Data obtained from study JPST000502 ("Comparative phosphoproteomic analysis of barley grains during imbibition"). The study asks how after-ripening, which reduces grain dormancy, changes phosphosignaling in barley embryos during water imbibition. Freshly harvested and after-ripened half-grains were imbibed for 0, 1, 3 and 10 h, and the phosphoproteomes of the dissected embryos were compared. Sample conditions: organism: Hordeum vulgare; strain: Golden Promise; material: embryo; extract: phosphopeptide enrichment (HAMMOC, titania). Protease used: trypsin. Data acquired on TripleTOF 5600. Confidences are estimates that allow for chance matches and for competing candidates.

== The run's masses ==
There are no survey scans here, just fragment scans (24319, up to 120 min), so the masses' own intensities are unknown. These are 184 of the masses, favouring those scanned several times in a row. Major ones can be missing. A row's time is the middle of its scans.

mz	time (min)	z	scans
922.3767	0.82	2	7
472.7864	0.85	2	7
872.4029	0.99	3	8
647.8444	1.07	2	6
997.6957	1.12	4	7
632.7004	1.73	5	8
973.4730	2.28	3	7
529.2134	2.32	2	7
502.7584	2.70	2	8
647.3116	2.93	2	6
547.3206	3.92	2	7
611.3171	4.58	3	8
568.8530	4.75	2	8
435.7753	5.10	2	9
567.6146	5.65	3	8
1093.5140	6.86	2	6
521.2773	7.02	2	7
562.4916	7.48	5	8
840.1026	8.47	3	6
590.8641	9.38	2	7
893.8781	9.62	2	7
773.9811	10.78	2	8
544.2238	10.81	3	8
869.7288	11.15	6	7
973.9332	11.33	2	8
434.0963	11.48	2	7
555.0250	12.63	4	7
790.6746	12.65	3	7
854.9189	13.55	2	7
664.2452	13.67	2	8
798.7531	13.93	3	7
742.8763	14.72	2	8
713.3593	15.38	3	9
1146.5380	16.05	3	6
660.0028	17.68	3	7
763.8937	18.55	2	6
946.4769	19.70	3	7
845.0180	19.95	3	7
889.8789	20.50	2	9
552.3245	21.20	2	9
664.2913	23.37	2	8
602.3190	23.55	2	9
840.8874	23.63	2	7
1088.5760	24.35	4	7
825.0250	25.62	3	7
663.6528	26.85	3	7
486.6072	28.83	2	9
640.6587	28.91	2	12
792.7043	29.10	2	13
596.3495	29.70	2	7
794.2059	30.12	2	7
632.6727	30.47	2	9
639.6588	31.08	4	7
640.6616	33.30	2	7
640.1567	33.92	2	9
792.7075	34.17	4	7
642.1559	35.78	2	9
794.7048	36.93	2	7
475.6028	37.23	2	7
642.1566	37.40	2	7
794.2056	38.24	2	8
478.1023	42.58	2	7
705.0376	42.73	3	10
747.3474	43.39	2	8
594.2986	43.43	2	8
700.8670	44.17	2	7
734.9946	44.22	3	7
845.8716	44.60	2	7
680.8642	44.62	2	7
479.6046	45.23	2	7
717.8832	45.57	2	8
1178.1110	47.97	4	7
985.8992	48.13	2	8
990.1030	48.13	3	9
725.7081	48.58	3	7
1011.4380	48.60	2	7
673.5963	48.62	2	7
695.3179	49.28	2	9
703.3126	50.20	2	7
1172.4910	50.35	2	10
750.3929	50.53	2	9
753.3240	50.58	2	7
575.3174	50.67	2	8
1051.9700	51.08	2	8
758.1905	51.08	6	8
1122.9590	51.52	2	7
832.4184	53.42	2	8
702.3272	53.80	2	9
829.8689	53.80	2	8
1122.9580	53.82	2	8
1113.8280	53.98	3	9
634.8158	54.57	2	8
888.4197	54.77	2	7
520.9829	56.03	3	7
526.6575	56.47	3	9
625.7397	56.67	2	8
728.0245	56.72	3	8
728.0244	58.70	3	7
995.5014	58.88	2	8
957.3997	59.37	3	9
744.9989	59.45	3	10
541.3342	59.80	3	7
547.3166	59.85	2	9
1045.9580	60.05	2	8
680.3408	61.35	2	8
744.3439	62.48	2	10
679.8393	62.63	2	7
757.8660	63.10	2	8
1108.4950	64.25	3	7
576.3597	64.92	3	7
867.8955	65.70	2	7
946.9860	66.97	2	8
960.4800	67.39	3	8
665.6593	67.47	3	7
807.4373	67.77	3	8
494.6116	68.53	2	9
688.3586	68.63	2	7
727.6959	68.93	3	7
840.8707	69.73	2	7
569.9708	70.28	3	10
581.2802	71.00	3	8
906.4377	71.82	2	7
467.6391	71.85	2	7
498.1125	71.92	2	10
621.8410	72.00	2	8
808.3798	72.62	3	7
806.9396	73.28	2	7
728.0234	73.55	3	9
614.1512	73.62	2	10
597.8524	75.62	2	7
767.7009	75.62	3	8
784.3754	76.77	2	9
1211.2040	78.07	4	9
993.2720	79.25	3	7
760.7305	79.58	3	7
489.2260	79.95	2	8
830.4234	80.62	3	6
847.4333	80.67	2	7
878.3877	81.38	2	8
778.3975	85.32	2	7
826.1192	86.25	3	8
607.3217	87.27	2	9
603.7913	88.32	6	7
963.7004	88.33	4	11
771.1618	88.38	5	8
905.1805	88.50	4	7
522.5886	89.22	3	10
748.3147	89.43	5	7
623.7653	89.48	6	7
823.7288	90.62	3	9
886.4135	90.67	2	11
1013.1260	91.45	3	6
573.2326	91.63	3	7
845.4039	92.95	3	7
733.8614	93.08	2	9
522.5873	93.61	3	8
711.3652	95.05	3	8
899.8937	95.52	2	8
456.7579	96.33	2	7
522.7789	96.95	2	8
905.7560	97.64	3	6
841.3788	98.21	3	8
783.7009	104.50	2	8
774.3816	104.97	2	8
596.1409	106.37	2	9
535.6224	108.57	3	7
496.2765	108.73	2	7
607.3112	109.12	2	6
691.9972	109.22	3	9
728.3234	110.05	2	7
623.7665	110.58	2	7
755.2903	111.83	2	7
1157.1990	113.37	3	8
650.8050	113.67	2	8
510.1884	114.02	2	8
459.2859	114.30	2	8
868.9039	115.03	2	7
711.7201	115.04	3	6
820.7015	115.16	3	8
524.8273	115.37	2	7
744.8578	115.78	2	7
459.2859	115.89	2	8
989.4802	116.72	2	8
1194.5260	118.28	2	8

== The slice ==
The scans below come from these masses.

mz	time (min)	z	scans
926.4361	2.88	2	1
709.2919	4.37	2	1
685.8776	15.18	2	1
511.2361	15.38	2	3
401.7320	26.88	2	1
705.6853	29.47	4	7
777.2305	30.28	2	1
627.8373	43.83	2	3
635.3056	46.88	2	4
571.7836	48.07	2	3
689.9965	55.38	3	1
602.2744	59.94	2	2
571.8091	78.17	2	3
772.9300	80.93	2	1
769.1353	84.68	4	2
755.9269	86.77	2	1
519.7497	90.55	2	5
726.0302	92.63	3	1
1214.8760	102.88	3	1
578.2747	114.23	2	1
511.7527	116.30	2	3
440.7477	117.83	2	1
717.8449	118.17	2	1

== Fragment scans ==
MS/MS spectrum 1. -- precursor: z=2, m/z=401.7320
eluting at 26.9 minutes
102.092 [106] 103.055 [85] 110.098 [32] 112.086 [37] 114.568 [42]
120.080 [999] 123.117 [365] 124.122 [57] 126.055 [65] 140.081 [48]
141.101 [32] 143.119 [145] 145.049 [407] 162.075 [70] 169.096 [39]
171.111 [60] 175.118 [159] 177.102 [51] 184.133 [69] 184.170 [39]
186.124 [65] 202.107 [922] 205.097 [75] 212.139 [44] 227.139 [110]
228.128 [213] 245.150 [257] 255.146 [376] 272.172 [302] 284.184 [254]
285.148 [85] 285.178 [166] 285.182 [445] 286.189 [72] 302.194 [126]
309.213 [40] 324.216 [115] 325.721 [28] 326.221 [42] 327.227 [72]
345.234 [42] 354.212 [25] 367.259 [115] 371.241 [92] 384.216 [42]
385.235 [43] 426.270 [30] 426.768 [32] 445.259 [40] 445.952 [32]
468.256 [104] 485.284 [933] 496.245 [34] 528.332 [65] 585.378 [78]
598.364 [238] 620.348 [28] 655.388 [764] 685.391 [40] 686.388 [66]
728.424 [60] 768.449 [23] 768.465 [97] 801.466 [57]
Interpretation: FGINVPR
Posterior probability: 0.99
Ion assignments: 120.080 immonium F | 485.284 y4 | 655.388 y6 | 255.146 y2-NH3 | 272.172 y2 | 598.364 y5 | 175.118 y1 | 143.119 internal-GI-CO | 468.256 y4-NH3 | 371.241 y3 | 205.097 b2 | 171.111 internal-GI | 177.102 a2 | 112.086 immonium R-NH3 | 354.212 y3-NH3

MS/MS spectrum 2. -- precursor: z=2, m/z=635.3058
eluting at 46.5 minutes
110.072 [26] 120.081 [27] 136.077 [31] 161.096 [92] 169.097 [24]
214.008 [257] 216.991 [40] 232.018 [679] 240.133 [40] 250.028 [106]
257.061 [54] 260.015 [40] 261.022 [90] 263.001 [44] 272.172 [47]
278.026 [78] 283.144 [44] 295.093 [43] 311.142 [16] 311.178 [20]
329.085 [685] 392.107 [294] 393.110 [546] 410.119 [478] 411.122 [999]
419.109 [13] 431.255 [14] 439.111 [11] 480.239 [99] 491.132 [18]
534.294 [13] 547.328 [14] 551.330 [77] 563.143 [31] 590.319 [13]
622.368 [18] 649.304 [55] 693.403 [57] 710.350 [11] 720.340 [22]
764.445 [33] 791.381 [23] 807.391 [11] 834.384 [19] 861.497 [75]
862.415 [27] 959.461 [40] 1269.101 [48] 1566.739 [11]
Interpretation: YFPAAAPLS[Phospho]PR
Posterior probability: 0.90
Ion assignments: 480.239 y9^2 | 551.330 y5-H3PO4 | 861.497 y9-H3PO4 | 693.403 y7-H3PO4 | 649.304 y5 | 272.172 y2 | 283.144 a2 | 959.461 y9 | 764.445 y8-H3PO4 | 136.077 immonium Y | 120.081 immonium F | 862.415 y8 | 791.381 y7 | 720.340 y6 | 622.368 y6-H3PO4 | 311.142 b2 | 431.255 y9-H3PO4^2

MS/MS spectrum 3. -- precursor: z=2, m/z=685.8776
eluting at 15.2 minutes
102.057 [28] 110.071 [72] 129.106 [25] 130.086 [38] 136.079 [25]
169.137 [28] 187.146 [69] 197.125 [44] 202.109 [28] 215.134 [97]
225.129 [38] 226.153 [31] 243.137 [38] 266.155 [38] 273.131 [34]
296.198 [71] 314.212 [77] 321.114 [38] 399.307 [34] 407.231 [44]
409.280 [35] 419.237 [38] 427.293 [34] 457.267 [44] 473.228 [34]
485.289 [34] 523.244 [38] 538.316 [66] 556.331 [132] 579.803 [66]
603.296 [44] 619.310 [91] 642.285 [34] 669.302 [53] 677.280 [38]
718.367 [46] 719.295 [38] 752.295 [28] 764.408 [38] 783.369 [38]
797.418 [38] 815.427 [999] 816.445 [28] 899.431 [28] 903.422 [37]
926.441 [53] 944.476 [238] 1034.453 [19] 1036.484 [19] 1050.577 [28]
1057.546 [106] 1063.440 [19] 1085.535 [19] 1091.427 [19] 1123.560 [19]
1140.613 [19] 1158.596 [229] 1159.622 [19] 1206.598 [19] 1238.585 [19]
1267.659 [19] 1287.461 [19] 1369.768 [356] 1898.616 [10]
Interpretation: LVTLEPVSGQAEK
Posterior probability: 0.99
Ion assignments: 815.427 y8 | 944.476 y9 | 1158.596 y11 | 556.331 b5 | 1057.546 y10 | 619.310 y6 | 314.212 b3 | 296.198 b3-H2O | 538.316 b5-H2O | 579.803 y11^2 | 926.441 y9-H2O | 718.367 y7 | 130.086 y1-NH3 | 797.418 y8-H2O | 409.280 b4-H2O | 427.293 b4

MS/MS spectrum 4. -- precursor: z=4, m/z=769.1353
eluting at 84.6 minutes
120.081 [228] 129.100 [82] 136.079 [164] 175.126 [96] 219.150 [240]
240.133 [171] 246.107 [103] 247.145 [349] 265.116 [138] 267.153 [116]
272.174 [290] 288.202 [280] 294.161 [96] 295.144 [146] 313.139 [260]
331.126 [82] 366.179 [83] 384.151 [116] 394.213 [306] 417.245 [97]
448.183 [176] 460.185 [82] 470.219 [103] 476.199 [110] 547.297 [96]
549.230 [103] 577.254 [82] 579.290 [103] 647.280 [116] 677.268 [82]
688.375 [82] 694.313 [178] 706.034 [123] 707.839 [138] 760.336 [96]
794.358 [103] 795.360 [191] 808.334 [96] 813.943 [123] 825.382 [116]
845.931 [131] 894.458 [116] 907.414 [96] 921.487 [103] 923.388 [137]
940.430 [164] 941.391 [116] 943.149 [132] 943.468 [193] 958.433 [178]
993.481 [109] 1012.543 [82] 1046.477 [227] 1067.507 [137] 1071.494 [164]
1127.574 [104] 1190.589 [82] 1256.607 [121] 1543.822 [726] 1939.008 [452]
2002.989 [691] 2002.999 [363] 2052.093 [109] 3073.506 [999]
Interpretation: VFFANDTYLPSQM[Oxidation]PAALKPYRDDELR
Posterior probability: 0.40
Could also be: something unlisted - 0.60
Ion assignments: 3073.506 parent | 1543.822 y13 | 1939.008 y17-CH4SO | 2002.999 y17 | 247.145 b2 | 394.213 b3 | 288.202 y2 | 219.150 a2 | 120.081 immonium F | 1046.477 y8-NH3 | 795.360 b7 | 694.313 b6 | 958.433 b8 | 448.183 internal-FAND | 240.133 internal-PAA | 136.079 immonium Y | 940.430 b8-H2O | 1071.494 b9 | 295.144 internal-FF | 265.116 internal-TY | 845.931 y14^2 | 706.034 y18^3 | 647.280 internal-PYRDD | 941.391 b8-NH3 | 2052.093 y18-CH4SO | 993.481 y17-NH3^2 | 579.290 b5 | 417.245 y3 | 366.179 internal-FFA | 1190.589 y20^2 | 331.126 internal-NDT | 460.185 internal-PSQM[Oxidation] | 688.375 y11^2

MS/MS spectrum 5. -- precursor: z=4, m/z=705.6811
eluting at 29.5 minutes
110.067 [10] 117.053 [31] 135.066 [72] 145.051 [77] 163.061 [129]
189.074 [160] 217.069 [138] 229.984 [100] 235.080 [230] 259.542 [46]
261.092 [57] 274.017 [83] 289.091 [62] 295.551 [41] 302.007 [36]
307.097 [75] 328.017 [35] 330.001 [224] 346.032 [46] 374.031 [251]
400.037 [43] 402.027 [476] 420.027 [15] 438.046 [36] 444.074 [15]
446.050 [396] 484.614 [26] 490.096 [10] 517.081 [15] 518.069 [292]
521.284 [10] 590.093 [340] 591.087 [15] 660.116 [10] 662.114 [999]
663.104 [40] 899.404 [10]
Interpretation: no peptide assigned

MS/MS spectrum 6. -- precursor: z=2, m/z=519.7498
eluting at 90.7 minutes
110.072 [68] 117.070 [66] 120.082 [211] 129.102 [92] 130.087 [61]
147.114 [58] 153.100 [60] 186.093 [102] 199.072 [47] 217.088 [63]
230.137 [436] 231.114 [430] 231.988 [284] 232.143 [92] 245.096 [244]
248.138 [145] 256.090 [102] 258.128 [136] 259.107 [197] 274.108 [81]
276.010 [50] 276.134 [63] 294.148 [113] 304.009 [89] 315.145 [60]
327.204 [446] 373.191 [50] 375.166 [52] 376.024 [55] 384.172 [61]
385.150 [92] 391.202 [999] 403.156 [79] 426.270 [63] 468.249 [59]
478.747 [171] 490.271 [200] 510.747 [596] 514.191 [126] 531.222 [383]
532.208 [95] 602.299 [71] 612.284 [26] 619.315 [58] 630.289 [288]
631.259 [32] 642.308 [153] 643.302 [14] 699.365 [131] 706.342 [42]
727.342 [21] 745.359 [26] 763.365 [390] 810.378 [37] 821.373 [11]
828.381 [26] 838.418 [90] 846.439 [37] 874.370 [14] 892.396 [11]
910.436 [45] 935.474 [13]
Interpretation: QFGSEVPM[Oxidation]K
Posterior probability: 0.99
Ion assignments: 391.202 y3 | 510.747 parent-H2O^2 | 327.204 y3-CH4SO | 763.365 y7 | 531.222 b5-H2O | 630.289 b6-H2O | 245.096 internal-PM[Oxidation] | 120.082 immonium F | 490.271 y4 | 259.107 b2-NH3 | 248.138 a2 | 258.128 b2-H2O | 699.365 y7-CH4SO | 294.148 y2 | 532.208 b5-NH3 | 129.102 y1-H2O | 403.156 b4-NH3 | 276.134 b2 | 426.270 y4-CH4SO | 130.087 y1-NH3 | 315.145 b3-H2O | 147.114 y1 | 619.315 y5 | 373.191 y3-H2O | 910.436 y8 | 706.342 y6 | 846.439 y8-CH4SO | 745.359 b7 | 727.342 b7-H2O | 874.370 b8-H2O | 892.396 b8

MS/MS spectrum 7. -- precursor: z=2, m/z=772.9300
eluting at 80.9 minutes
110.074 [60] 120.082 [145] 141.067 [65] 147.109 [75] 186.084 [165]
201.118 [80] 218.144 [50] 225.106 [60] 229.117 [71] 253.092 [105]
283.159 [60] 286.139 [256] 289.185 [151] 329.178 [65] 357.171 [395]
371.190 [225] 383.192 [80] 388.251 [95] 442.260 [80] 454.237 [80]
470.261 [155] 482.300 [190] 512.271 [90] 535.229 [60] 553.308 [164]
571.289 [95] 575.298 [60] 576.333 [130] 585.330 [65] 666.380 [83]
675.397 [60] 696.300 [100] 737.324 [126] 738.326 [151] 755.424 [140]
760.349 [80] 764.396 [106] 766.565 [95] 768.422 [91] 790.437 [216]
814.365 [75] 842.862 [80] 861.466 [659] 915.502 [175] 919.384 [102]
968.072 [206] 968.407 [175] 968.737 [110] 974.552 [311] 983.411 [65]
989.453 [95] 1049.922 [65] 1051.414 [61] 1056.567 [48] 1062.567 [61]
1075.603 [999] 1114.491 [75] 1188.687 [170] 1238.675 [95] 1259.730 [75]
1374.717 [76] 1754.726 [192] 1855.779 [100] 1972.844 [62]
Interpretation: AVDAITLADVSTVAAK
Posterior probability: 0.99
Ion assignments: 1075.603 y11 | 861.466 y9 | 357.171 b4 | 974.552 y10 | 286.139 b3 | 790.437 y8 | 1188.687 y12 | 553.308 b6-H2O | 470.261 b5 | 289.185 y3 | 755.424 b8 | 576.333 y6 | 388.251 y4 | 1238.675 b13-H2O | 666.380 b7-H2O | 1259.730 y13 | 675.397 y7 | 1056.567 b11

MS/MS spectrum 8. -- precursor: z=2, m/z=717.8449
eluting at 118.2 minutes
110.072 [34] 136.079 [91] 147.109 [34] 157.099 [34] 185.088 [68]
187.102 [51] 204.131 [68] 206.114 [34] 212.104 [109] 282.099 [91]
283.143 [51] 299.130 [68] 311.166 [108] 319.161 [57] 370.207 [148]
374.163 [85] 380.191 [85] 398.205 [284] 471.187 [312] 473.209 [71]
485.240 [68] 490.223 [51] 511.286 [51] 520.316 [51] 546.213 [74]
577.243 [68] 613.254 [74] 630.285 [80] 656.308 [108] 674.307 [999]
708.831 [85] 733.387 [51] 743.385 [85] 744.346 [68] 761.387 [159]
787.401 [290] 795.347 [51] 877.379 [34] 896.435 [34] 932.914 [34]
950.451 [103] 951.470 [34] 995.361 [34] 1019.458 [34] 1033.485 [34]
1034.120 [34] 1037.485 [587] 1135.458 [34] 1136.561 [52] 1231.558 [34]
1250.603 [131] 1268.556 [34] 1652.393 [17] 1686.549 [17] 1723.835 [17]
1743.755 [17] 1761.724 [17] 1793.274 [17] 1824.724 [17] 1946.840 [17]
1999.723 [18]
Interpretation: SPNVSYIPSGNN[Deamidated]GK
Posterior probability: 0.99
Ion assignments: 674.307 y7 | 1037.485 y10 | 471.187 internal-PSGNN[Deamidated] | 787.401 y8 | 398.205 b4 | 761.387 b7 | 370.207 a4 | 1250.603 y12 | 212.104 internal-PN | 656.308 y7-H2O | 950.451 y9 | 136.079 immonium Y | 380.191 b4-H2O | 708.831 parent-H2O^2 | 743.385 b7-H2O | 630.285 b6-H2O | 204.131 y2 | 299.130 b3 | 485.240 b5 | 744.346 b7-NH3 | 319.161 y3 | 1136.561 y11 | 490.223 y5 | 733.387 a7 | 157.099 a2 | 1231.558 b12

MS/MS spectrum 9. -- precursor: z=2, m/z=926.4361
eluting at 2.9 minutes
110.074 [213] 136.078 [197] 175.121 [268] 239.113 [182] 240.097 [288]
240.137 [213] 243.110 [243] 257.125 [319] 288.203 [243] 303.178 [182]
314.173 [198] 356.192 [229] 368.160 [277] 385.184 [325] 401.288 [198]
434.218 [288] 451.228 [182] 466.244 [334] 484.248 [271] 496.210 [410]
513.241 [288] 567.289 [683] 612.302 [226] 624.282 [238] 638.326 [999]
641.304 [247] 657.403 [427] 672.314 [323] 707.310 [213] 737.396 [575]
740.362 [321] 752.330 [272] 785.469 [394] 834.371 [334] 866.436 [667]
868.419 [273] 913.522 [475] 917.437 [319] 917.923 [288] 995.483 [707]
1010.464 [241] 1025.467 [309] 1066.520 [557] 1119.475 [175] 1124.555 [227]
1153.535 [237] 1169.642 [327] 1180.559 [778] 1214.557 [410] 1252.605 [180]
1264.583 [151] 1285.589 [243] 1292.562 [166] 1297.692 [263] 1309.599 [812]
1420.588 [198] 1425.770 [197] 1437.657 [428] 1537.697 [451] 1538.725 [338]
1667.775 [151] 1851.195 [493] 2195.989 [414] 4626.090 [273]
Interpretation: IAETQENAEEVATYQR
Posterior probability: 0.99
Ion assignments: 638.326 y5 | 1309.599 y11 | 1180.559 y10 | 995.483 y8 | 567.289 y4 | 866.436 y7 | 737.396 y6 | 1066.520 y9 | 1437.657 y12 | 1214.557 b11 | 1538.725 y13 | 466.244 y3 | 834.371 y14^2 | 672.314 b6 | 917.437 parent-H2O^2 | 917.923 parent-NH3^2 | 175.121 y1 | 1285.589 b12 | 314.173 b3 | 136.078 immonium Y | 303.178 y2 | 1292.562 y11-NH3 | 1667.775 y14

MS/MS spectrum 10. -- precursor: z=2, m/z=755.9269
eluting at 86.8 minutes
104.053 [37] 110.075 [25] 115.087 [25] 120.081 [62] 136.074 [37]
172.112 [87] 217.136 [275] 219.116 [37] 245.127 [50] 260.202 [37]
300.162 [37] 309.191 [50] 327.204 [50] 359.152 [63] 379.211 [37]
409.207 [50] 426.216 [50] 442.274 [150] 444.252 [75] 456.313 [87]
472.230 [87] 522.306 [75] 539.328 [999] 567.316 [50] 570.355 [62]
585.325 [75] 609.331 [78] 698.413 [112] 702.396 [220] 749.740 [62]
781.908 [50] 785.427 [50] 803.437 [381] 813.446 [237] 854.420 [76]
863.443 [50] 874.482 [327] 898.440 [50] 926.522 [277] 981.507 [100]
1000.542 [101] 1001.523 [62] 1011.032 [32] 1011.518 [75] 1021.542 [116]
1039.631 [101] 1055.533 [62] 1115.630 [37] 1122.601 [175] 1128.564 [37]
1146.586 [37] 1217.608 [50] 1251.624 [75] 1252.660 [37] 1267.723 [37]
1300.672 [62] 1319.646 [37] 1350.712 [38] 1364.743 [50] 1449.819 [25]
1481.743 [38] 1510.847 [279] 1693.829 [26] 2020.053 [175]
Interpretation: ATADLLLGADNPVIK
Posterior probability: 0.99
Ion assignments: 1510.847 parent | 926.522 y9 | 813.446 y8 | 698.413 b7 | 1039.631 y10 | 456.313 y4 | 585.325 b6 | 359.152 b4 | 570.355 y5 | 1055.533 b11 | 567.316 b6-H2O | 1364.743 b14 | 260.202 y2 | 1267.723 y12

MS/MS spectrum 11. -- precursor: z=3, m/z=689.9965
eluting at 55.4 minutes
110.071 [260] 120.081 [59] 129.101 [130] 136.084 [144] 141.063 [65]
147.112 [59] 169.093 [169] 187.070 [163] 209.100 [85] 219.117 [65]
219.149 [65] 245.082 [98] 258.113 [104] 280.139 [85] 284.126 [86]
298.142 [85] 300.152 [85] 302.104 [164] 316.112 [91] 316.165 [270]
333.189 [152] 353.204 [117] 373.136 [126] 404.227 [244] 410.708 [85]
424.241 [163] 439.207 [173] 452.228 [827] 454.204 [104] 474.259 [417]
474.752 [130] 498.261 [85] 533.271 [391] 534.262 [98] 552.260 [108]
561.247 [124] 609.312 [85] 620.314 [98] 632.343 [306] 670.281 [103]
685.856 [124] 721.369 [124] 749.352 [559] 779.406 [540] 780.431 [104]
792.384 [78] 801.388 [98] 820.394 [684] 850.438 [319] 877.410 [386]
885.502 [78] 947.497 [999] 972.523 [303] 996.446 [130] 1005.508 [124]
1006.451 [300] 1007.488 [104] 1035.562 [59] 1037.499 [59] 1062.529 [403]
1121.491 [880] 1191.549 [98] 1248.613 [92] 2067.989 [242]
Interpretation: ATAHAPAEAGEDPAFVEAWK
Posterior probability: 0.99
Ion assignments: 947.497 y8 | 1121.491 b12 | 452.228 b5 | 820.394 b9 | 749.352 b8 | 779.406 y6 | 474.259 y8^2 | 1062.529 y9 | 533.271 y4 | 877.410 b10 | 850.438 y7 | 632.343 y5 | 1006.451 b11 | 316.165 y2-NH3 | 110.071 immonium H | 404.227 y3 | 439.207 b10^2 | 187.070 internal-GE | 333.189 y2 | 129.101 y1-H2O | 373.136 internal-AGED | 561.247 b12^2 | 620.314 b7 | 1191.549 y10 | 1248.613 y11 | 284.126 internal-DPA | 280.139 internal-AHA | 298.142 internal-PAE | 410.708 b9^2 | 120.081 immonium F | 147.112 y1

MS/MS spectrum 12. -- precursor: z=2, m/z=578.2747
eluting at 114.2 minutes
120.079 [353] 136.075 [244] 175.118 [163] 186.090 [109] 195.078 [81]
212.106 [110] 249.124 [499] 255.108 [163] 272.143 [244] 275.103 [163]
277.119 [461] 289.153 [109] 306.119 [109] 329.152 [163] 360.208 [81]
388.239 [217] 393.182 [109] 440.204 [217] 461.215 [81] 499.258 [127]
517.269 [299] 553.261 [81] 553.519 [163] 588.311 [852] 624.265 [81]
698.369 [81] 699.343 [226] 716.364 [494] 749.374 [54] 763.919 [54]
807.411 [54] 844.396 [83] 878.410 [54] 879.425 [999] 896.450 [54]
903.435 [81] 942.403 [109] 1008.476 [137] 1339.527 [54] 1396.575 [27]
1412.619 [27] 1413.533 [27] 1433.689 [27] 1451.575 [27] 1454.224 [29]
Interpretation: FEYQAEVNR
Posterior probability: 0.99
Ion assignments: 879.425 y7 | 588.311 y5 | 249.124 a2 | 716.364 y6 | 277.119 b2 | 120.079 immonium F | 517.269 y4 | 136.075 immonium Y | 699.343 y6-NH3 | 175.118 y1 | 1008.476 y8 | 499.258 y4-H2O | 698.369 y6-H2O

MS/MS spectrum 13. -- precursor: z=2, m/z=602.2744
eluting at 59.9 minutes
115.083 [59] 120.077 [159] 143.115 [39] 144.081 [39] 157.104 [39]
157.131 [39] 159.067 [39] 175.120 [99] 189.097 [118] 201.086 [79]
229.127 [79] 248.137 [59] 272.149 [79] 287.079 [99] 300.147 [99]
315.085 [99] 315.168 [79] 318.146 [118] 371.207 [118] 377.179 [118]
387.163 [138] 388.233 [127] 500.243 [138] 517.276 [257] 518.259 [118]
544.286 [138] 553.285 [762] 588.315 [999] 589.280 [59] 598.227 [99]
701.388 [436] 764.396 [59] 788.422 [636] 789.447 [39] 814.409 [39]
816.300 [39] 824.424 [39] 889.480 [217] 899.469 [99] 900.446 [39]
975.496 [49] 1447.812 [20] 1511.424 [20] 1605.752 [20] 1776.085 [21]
Interpretation: S[Phospho]FTSLAEAAAR
Posterior probability: 0.99
Ion assignments: 588.315 y6 | 553.285 parent-H3PO4^2 | 517.276 y5 | 889.480 y9 | 388.233 y4 | 318.146 b3-H3PO4 | 371.207 y4-NH3 | 175.120 y1 | 287.079 a2 | 598.227 b5-H2O | 201.086 internal-AE

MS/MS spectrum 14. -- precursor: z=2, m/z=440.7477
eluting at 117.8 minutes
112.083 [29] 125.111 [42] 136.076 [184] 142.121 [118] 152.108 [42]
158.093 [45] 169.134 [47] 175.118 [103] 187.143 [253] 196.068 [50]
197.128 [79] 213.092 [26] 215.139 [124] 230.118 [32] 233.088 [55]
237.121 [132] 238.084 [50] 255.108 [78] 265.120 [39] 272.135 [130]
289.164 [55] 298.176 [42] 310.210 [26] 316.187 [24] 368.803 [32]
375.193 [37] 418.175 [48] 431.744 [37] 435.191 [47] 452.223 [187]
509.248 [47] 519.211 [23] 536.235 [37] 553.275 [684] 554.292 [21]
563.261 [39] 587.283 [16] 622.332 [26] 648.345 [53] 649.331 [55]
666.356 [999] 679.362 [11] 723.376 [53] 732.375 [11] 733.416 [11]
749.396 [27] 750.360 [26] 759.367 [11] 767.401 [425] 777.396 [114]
Interpretation: LTLTYNR
Posterior probability: 0.99
Ion assignments: 666.356 y5 | 553.275 y4 | 767.401 y6 | 187.143 a2 | 452.223 y3 | 136.076 immonium Y | 237.121 internal-TY-CO | 272.135 y2-NH3 | 215.139 b2 | 175.118 y1 | 197.128 b2-H2O | 289.164 y2 | 649.331 y5-NH3 | 648.345 y5-H2O | 435.191 y3-NH3 | 158.093 y1-NH3 | 298.176 internal-TLT-H2O | 265.120 internal-TY | 431.744 parent-H2O^2 | 749.396 y6-H2O | 310.210 b3-H2O | 316.187 internal-TLT

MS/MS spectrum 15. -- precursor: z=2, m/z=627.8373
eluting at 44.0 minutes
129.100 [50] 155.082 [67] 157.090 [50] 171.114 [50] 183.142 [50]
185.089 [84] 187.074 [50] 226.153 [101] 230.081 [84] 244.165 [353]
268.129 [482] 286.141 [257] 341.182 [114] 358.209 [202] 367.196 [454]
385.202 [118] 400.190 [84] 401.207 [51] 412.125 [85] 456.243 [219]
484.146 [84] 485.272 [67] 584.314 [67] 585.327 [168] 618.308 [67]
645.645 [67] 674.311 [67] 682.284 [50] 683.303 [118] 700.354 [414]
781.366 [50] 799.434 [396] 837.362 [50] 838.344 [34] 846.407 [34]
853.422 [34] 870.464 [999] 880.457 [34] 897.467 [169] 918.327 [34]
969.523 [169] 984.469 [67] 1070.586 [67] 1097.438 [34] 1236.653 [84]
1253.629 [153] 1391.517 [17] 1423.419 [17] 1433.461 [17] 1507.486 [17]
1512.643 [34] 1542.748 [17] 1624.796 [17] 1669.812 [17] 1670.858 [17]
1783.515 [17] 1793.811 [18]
Interpretation: [Acetyl]-AATVAVDNLNPK
Posterior probability: 0.99
Ion assignments: 870.464 y8 | 268.129 b3-H2O | 367.196 b4-H2O | 700.354 y6 | 799.434 y7 | 244.165 y2 | 286.141 b3 | 456.243 b5 | 358.209 y3 | 897.467 b9 | 969.523 y9 | 585.327 y5 | 385.202 b4 | 341.182 y3-NH3 | 226.153 y2-H2O | 185.089 b2 | 485.272 y9^2 | 1070.586 y10 | 171.114 internal-VA | 880.457 b9-NH3

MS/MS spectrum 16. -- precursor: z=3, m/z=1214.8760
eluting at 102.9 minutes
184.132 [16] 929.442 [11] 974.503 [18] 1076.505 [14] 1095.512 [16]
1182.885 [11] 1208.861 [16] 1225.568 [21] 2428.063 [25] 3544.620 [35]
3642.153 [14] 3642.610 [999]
Interpretation: TTDASPAREPS[Phospho]PSNPAHAGASSEQQNPSTGAETVGR
Posterior probability: 0.55
Could also be: something unlisted - 0.45
Ion assignments: 3642.610 parent | 1225.568 y25^2 | 974.503 y10 | 1095.512 b11-H3PO4 | 1208.861 parent-H2O^3 | 1076.505 y22^2 | 929.442 b9

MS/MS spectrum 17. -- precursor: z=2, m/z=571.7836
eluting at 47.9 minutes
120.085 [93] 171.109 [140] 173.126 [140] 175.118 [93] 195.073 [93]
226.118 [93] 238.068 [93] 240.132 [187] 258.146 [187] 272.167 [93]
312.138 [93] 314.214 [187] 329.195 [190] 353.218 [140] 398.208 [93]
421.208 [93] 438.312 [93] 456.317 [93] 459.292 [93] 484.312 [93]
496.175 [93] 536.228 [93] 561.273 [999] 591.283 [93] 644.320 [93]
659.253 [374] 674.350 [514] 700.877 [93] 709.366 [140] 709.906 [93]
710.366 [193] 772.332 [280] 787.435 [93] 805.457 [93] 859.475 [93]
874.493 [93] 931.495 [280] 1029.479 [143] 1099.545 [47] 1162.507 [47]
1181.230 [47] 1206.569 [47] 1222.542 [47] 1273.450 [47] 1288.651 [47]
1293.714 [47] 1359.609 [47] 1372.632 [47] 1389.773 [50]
Interpretation: LGSLLYS[Phospho]PGR
Posterior probability: 0.99
Ion assignments: 561.273 y5-H3PO4 | 674.350 y6-H3PO4 | 659.253 y5 | 772.332 y6 | 931.495 y9-H3PO4 | 329.195 y3 | 240.132 b3-H2O | 258.146 b3 | 1029.479 y9 | 353.218 b4-H2O | 175.118 y1 | 398.208 y4-H3PO4 | 456.317 a5 | 484.312 b5 | 787.435 y7-H3PO4 | 874.493 y8-H3PO4

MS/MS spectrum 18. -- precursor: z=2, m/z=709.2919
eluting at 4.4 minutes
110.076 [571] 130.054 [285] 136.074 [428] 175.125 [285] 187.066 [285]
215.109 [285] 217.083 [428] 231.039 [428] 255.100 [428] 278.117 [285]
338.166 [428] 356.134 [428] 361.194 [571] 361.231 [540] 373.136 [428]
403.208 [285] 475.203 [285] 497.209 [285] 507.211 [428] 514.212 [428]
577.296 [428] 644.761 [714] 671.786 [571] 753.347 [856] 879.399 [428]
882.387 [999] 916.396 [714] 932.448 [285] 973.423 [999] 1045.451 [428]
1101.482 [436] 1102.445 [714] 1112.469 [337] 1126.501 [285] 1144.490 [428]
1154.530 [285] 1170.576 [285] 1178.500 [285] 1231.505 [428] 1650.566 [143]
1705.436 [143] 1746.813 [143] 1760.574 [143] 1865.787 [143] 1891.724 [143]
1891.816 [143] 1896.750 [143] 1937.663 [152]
Interpretation: ADEGYC[Glutathione]LSVR
Posterior probability: 0.35
Could also be: something unlisted - 0.65
Ion assignments: 882.387 y5 | 1102.445 y7 | 136.074 immonium Y | 373.136 b4 | 514.212 y6-H2O^2 | 1045.451 y6 | 1231.505 y8

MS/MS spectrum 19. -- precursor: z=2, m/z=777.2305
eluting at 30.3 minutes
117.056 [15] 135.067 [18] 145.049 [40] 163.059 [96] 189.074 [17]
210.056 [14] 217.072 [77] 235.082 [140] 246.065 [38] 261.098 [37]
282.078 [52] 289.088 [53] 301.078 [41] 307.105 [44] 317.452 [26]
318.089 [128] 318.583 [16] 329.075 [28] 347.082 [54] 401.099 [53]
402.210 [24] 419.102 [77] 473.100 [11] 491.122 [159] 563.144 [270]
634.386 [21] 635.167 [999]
Interpretation: unknown

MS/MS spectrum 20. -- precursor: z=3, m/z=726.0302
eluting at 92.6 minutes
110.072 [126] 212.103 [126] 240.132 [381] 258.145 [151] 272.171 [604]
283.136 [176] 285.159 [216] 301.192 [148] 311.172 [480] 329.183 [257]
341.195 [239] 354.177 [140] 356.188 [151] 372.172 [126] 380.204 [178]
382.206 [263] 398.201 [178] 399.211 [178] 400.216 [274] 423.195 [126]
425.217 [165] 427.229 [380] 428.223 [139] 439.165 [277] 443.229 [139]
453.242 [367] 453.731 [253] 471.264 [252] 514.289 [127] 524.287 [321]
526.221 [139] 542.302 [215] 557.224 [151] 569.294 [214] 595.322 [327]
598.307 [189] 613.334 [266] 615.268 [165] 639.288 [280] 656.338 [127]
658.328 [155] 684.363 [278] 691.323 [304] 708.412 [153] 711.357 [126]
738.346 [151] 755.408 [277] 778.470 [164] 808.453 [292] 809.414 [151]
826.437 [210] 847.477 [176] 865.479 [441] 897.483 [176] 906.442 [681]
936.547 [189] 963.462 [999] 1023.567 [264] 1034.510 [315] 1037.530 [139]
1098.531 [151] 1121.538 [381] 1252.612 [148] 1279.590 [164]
Interpretation: ASVAAAAAAAAASASAGPAVLSS[Phospho]PR
Posterior probability: 0.98
Ion assignments: 963.462 y9 | 906.442 y8 | 272.171 y2 | 311.172 b4-H2O | 865.479 y9-H3PO4 | 240.132 b3-H2O | 1121.538 y11 | 453.242 b6-H2O | 595.322 b8-H2O | 524.287 b7-H2O | 1034.510 y10 | 808.453 y8-H3PO4 | 639.288 y5 | 684.363 b9 | 439.165 y3 | 755.408 b10 | 400.216 b5 | 613.334 b8 | 1023.567 y11-H3PO4 | 382.206 b5-H2O | 329.183 b4 | 453.731 y8^2 | 471.264 b6 | 341.195 y3-H3PO4 | 285.159 internal-AAAA | 542.302 b7 | 826.437 b11 | 897.483 b12 | 1279.590 y13 | 258.145 b3 | 738.346 y6 | 1252.612 b17-H2O | 428.223 y4-H3PO4 | 1037.530 b14-H2O

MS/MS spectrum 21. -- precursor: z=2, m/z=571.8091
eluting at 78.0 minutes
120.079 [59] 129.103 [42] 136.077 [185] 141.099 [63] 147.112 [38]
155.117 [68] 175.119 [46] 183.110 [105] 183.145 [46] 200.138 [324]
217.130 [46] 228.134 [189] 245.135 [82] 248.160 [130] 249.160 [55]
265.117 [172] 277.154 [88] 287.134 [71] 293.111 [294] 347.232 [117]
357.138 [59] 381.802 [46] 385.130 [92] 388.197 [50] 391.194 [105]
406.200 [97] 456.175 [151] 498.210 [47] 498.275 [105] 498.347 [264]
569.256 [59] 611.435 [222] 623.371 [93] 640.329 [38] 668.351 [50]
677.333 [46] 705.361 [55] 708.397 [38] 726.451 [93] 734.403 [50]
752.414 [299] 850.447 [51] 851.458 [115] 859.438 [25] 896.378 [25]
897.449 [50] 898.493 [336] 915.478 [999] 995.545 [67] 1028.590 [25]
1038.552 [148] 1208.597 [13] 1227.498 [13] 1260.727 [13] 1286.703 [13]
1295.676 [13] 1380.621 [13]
Interpretation: NLYEYLVTK
Posterior probability: 0.75
Could also be: NIYEYLVTK - 0.25
The I/L forms fit the peaks equally well.
Ion assignments for the first candidate: 915.478 y7 | 200.138 a2 | 752.414 y6 | 293.111 internal-YE | 228.134 b2 | 136.077 immonium Y | 265.117 internal-YE-CO | 456.175 internal-YEY | 248.160 y2 | 347.232 y3 | 391.194 b3 | 623.371 y5 | 277.154 internal-LY | 569.256 internal-LYEY | 249.160 internal-LY-CO | 734.403 y6-H2O | 129.103 y1-H2O | 147.112 y1

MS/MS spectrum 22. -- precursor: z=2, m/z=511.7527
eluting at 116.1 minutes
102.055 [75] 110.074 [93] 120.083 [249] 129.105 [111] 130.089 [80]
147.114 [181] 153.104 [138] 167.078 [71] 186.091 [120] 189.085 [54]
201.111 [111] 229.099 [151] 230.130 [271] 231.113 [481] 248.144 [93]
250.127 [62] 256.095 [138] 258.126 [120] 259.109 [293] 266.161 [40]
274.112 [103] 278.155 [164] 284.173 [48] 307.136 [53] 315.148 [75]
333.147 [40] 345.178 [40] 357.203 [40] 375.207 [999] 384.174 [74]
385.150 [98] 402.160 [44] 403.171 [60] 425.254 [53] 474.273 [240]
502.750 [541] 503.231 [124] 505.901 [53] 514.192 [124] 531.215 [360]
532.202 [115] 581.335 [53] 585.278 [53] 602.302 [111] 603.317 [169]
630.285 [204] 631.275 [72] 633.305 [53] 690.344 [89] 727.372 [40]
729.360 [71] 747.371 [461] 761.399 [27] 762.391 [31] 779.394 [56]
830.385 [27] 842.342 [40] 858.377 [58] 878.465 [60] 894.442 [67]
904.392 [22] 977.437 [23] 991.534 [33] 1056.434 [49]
Relative to scan 6, the neutral mass is about 15.99 Da lighter. Shared peaks include that scan's y1. Shifted by that mass: that scan's y2 to 278.155, y3 to 375.207, y4 to 474.273, y5 to 603.317, y6 to 690.344.
Interpretation: QFGSEVPMK
Posterior probability: 0.99
Ion assignments: 375.207 y3 | 502.750 parent-H2O^2 | 747.371 y7 | 531.215 b5-H2O | 259.109 b2-NH3 | 120.083 immonium F | 474.273 y4 | 630.285 b6-H2O | 147.114 y1 | 603.317 y5 | 278.155 y2 | 229.099 internal-PM | 503.231 parent-NH3^2 | 258.126 b2-H2O | 532.202 b5-NH3 | 248.144 a2 | 690.344 y6 | 102.055 immonium E | 315.148 b3-H2O | 631.275 b6-NH3 | 729.360 y7-H2O | 894.442 y8 | 858.377 b8-H2O

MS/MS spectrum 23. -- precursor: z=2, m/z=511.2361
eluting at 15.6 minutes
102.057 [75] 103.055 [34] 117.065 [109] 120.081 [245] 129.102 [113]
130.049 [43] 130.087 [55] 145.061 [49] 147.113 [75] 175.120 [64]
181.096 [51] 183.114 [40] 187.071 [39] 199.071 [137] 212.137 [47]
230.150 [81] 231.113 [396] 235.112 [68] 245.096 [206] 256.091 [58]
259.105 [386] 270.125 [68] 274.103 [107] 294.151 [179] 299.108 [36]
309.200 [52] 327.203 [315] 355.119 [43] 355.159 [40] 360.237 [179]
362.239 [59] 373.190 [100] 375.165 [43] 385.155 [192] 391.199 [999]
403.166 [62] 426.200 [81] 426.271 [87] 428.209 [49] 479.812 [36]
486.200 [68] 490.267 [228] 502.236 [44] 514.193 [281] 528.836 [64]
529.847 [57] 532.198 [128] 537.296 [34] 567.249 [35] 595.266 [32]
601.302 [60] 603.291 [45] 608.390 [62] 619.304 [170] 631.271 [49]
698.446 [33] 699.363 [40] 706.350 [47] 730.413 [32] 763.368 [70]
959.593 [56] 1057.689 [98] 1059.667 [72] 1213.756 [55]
Compared with scan 6, this peptide measures about 17.03 Da lighter. The peaks in common include scan 6's y1, y2, y3, y4, y5, y6 and y7. Moved by the same mass: scan 6's b2 to 259.105.
Interpretation: [Gln->pyro-Glu]-QFGSEVPM[Oxidation]K
Posterior probability: 0.99
Ion assignments: 391.199 y3 | 231.113 a2 | 259.105 b2 | 327.203 y3-CH4SO | 514.193 b5-H2O | 120.081 immonium F | 490.267 y4 | 245.096 internal-PM[Oxidation] | 385.155 b4-H2O | 294.151 y2 | 619.304 y5 | 532.198 b5 | 129.102 y1-H2O | 117.065 internal-GS-CO | 274.103 internal-GSE | 373.190 y3-H2O | 426.271 y4-CH4SO | 230.150 y2-CH4SO | 147.113 y1 | 763.368 y7 | 403.166 b4 | 601.302 y5-H2O | 256.091 internal-GSE-H2O | 130.087 y1-NH3 | 631.271 b6 | 145.061 internal-GS | 706.350 y6 | 502.236 parent-H2O^2 | 375.165 a4 | 699.363 y7-CH4SO | 299.108 b3-NH3

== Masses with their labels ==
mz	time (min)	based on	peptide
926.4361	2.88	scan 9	IAETQENAEEVATYQR
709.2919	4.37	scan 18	ADEGYC[Glutathione]LSVR (only a guess)
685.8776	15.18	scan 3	LVTLEPVSGQAEK
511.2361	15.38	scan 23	[Gln->pyro-Glu]-QFGSEVPM[Oxidation]K
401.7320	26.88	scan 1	FGINVPR
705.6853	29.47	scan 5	no label
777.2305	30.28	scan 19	no label
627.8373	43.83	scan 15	[Acetyl]-AATVAVDNLNPK
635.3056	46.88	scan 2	YFPAAAPLS[Phospho]PR
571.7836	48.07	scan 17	LGSLLYS[Phospho]PGR
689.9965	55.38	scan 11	ATAHAPAEAGEDPAFVEAWK
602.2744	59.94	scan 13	S[Phospho]FTSLAEAAAR
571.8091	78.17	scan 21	NLYEYLVTK (I or L uncertain)
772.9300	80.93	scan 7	AVDAITLADVSTVAAK
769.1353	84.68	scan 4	VFFANDTYLPSQM[Oxidation]PAALKPYRDDELR (only a guess)
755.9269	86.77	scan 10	ATADLLLGADNPVIK
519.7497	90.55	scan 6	QFGSEVPM[Oxidation]K
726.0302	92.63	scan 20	ASVAAAAAAAAASASAGPAVLSS[Phospho]PR
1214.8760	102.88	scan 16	TTDASPAREPS[Phospho]PSNPAHAGASSEQQNPSTGAETVGR (uncertain)
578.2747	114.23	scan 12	FEYQAEVNR
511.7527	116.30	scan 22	QFGSEVPMK
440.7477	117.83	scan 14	LTLTYNR
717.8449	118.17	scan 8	SPNVSYIPSGNN[Deamidated]GK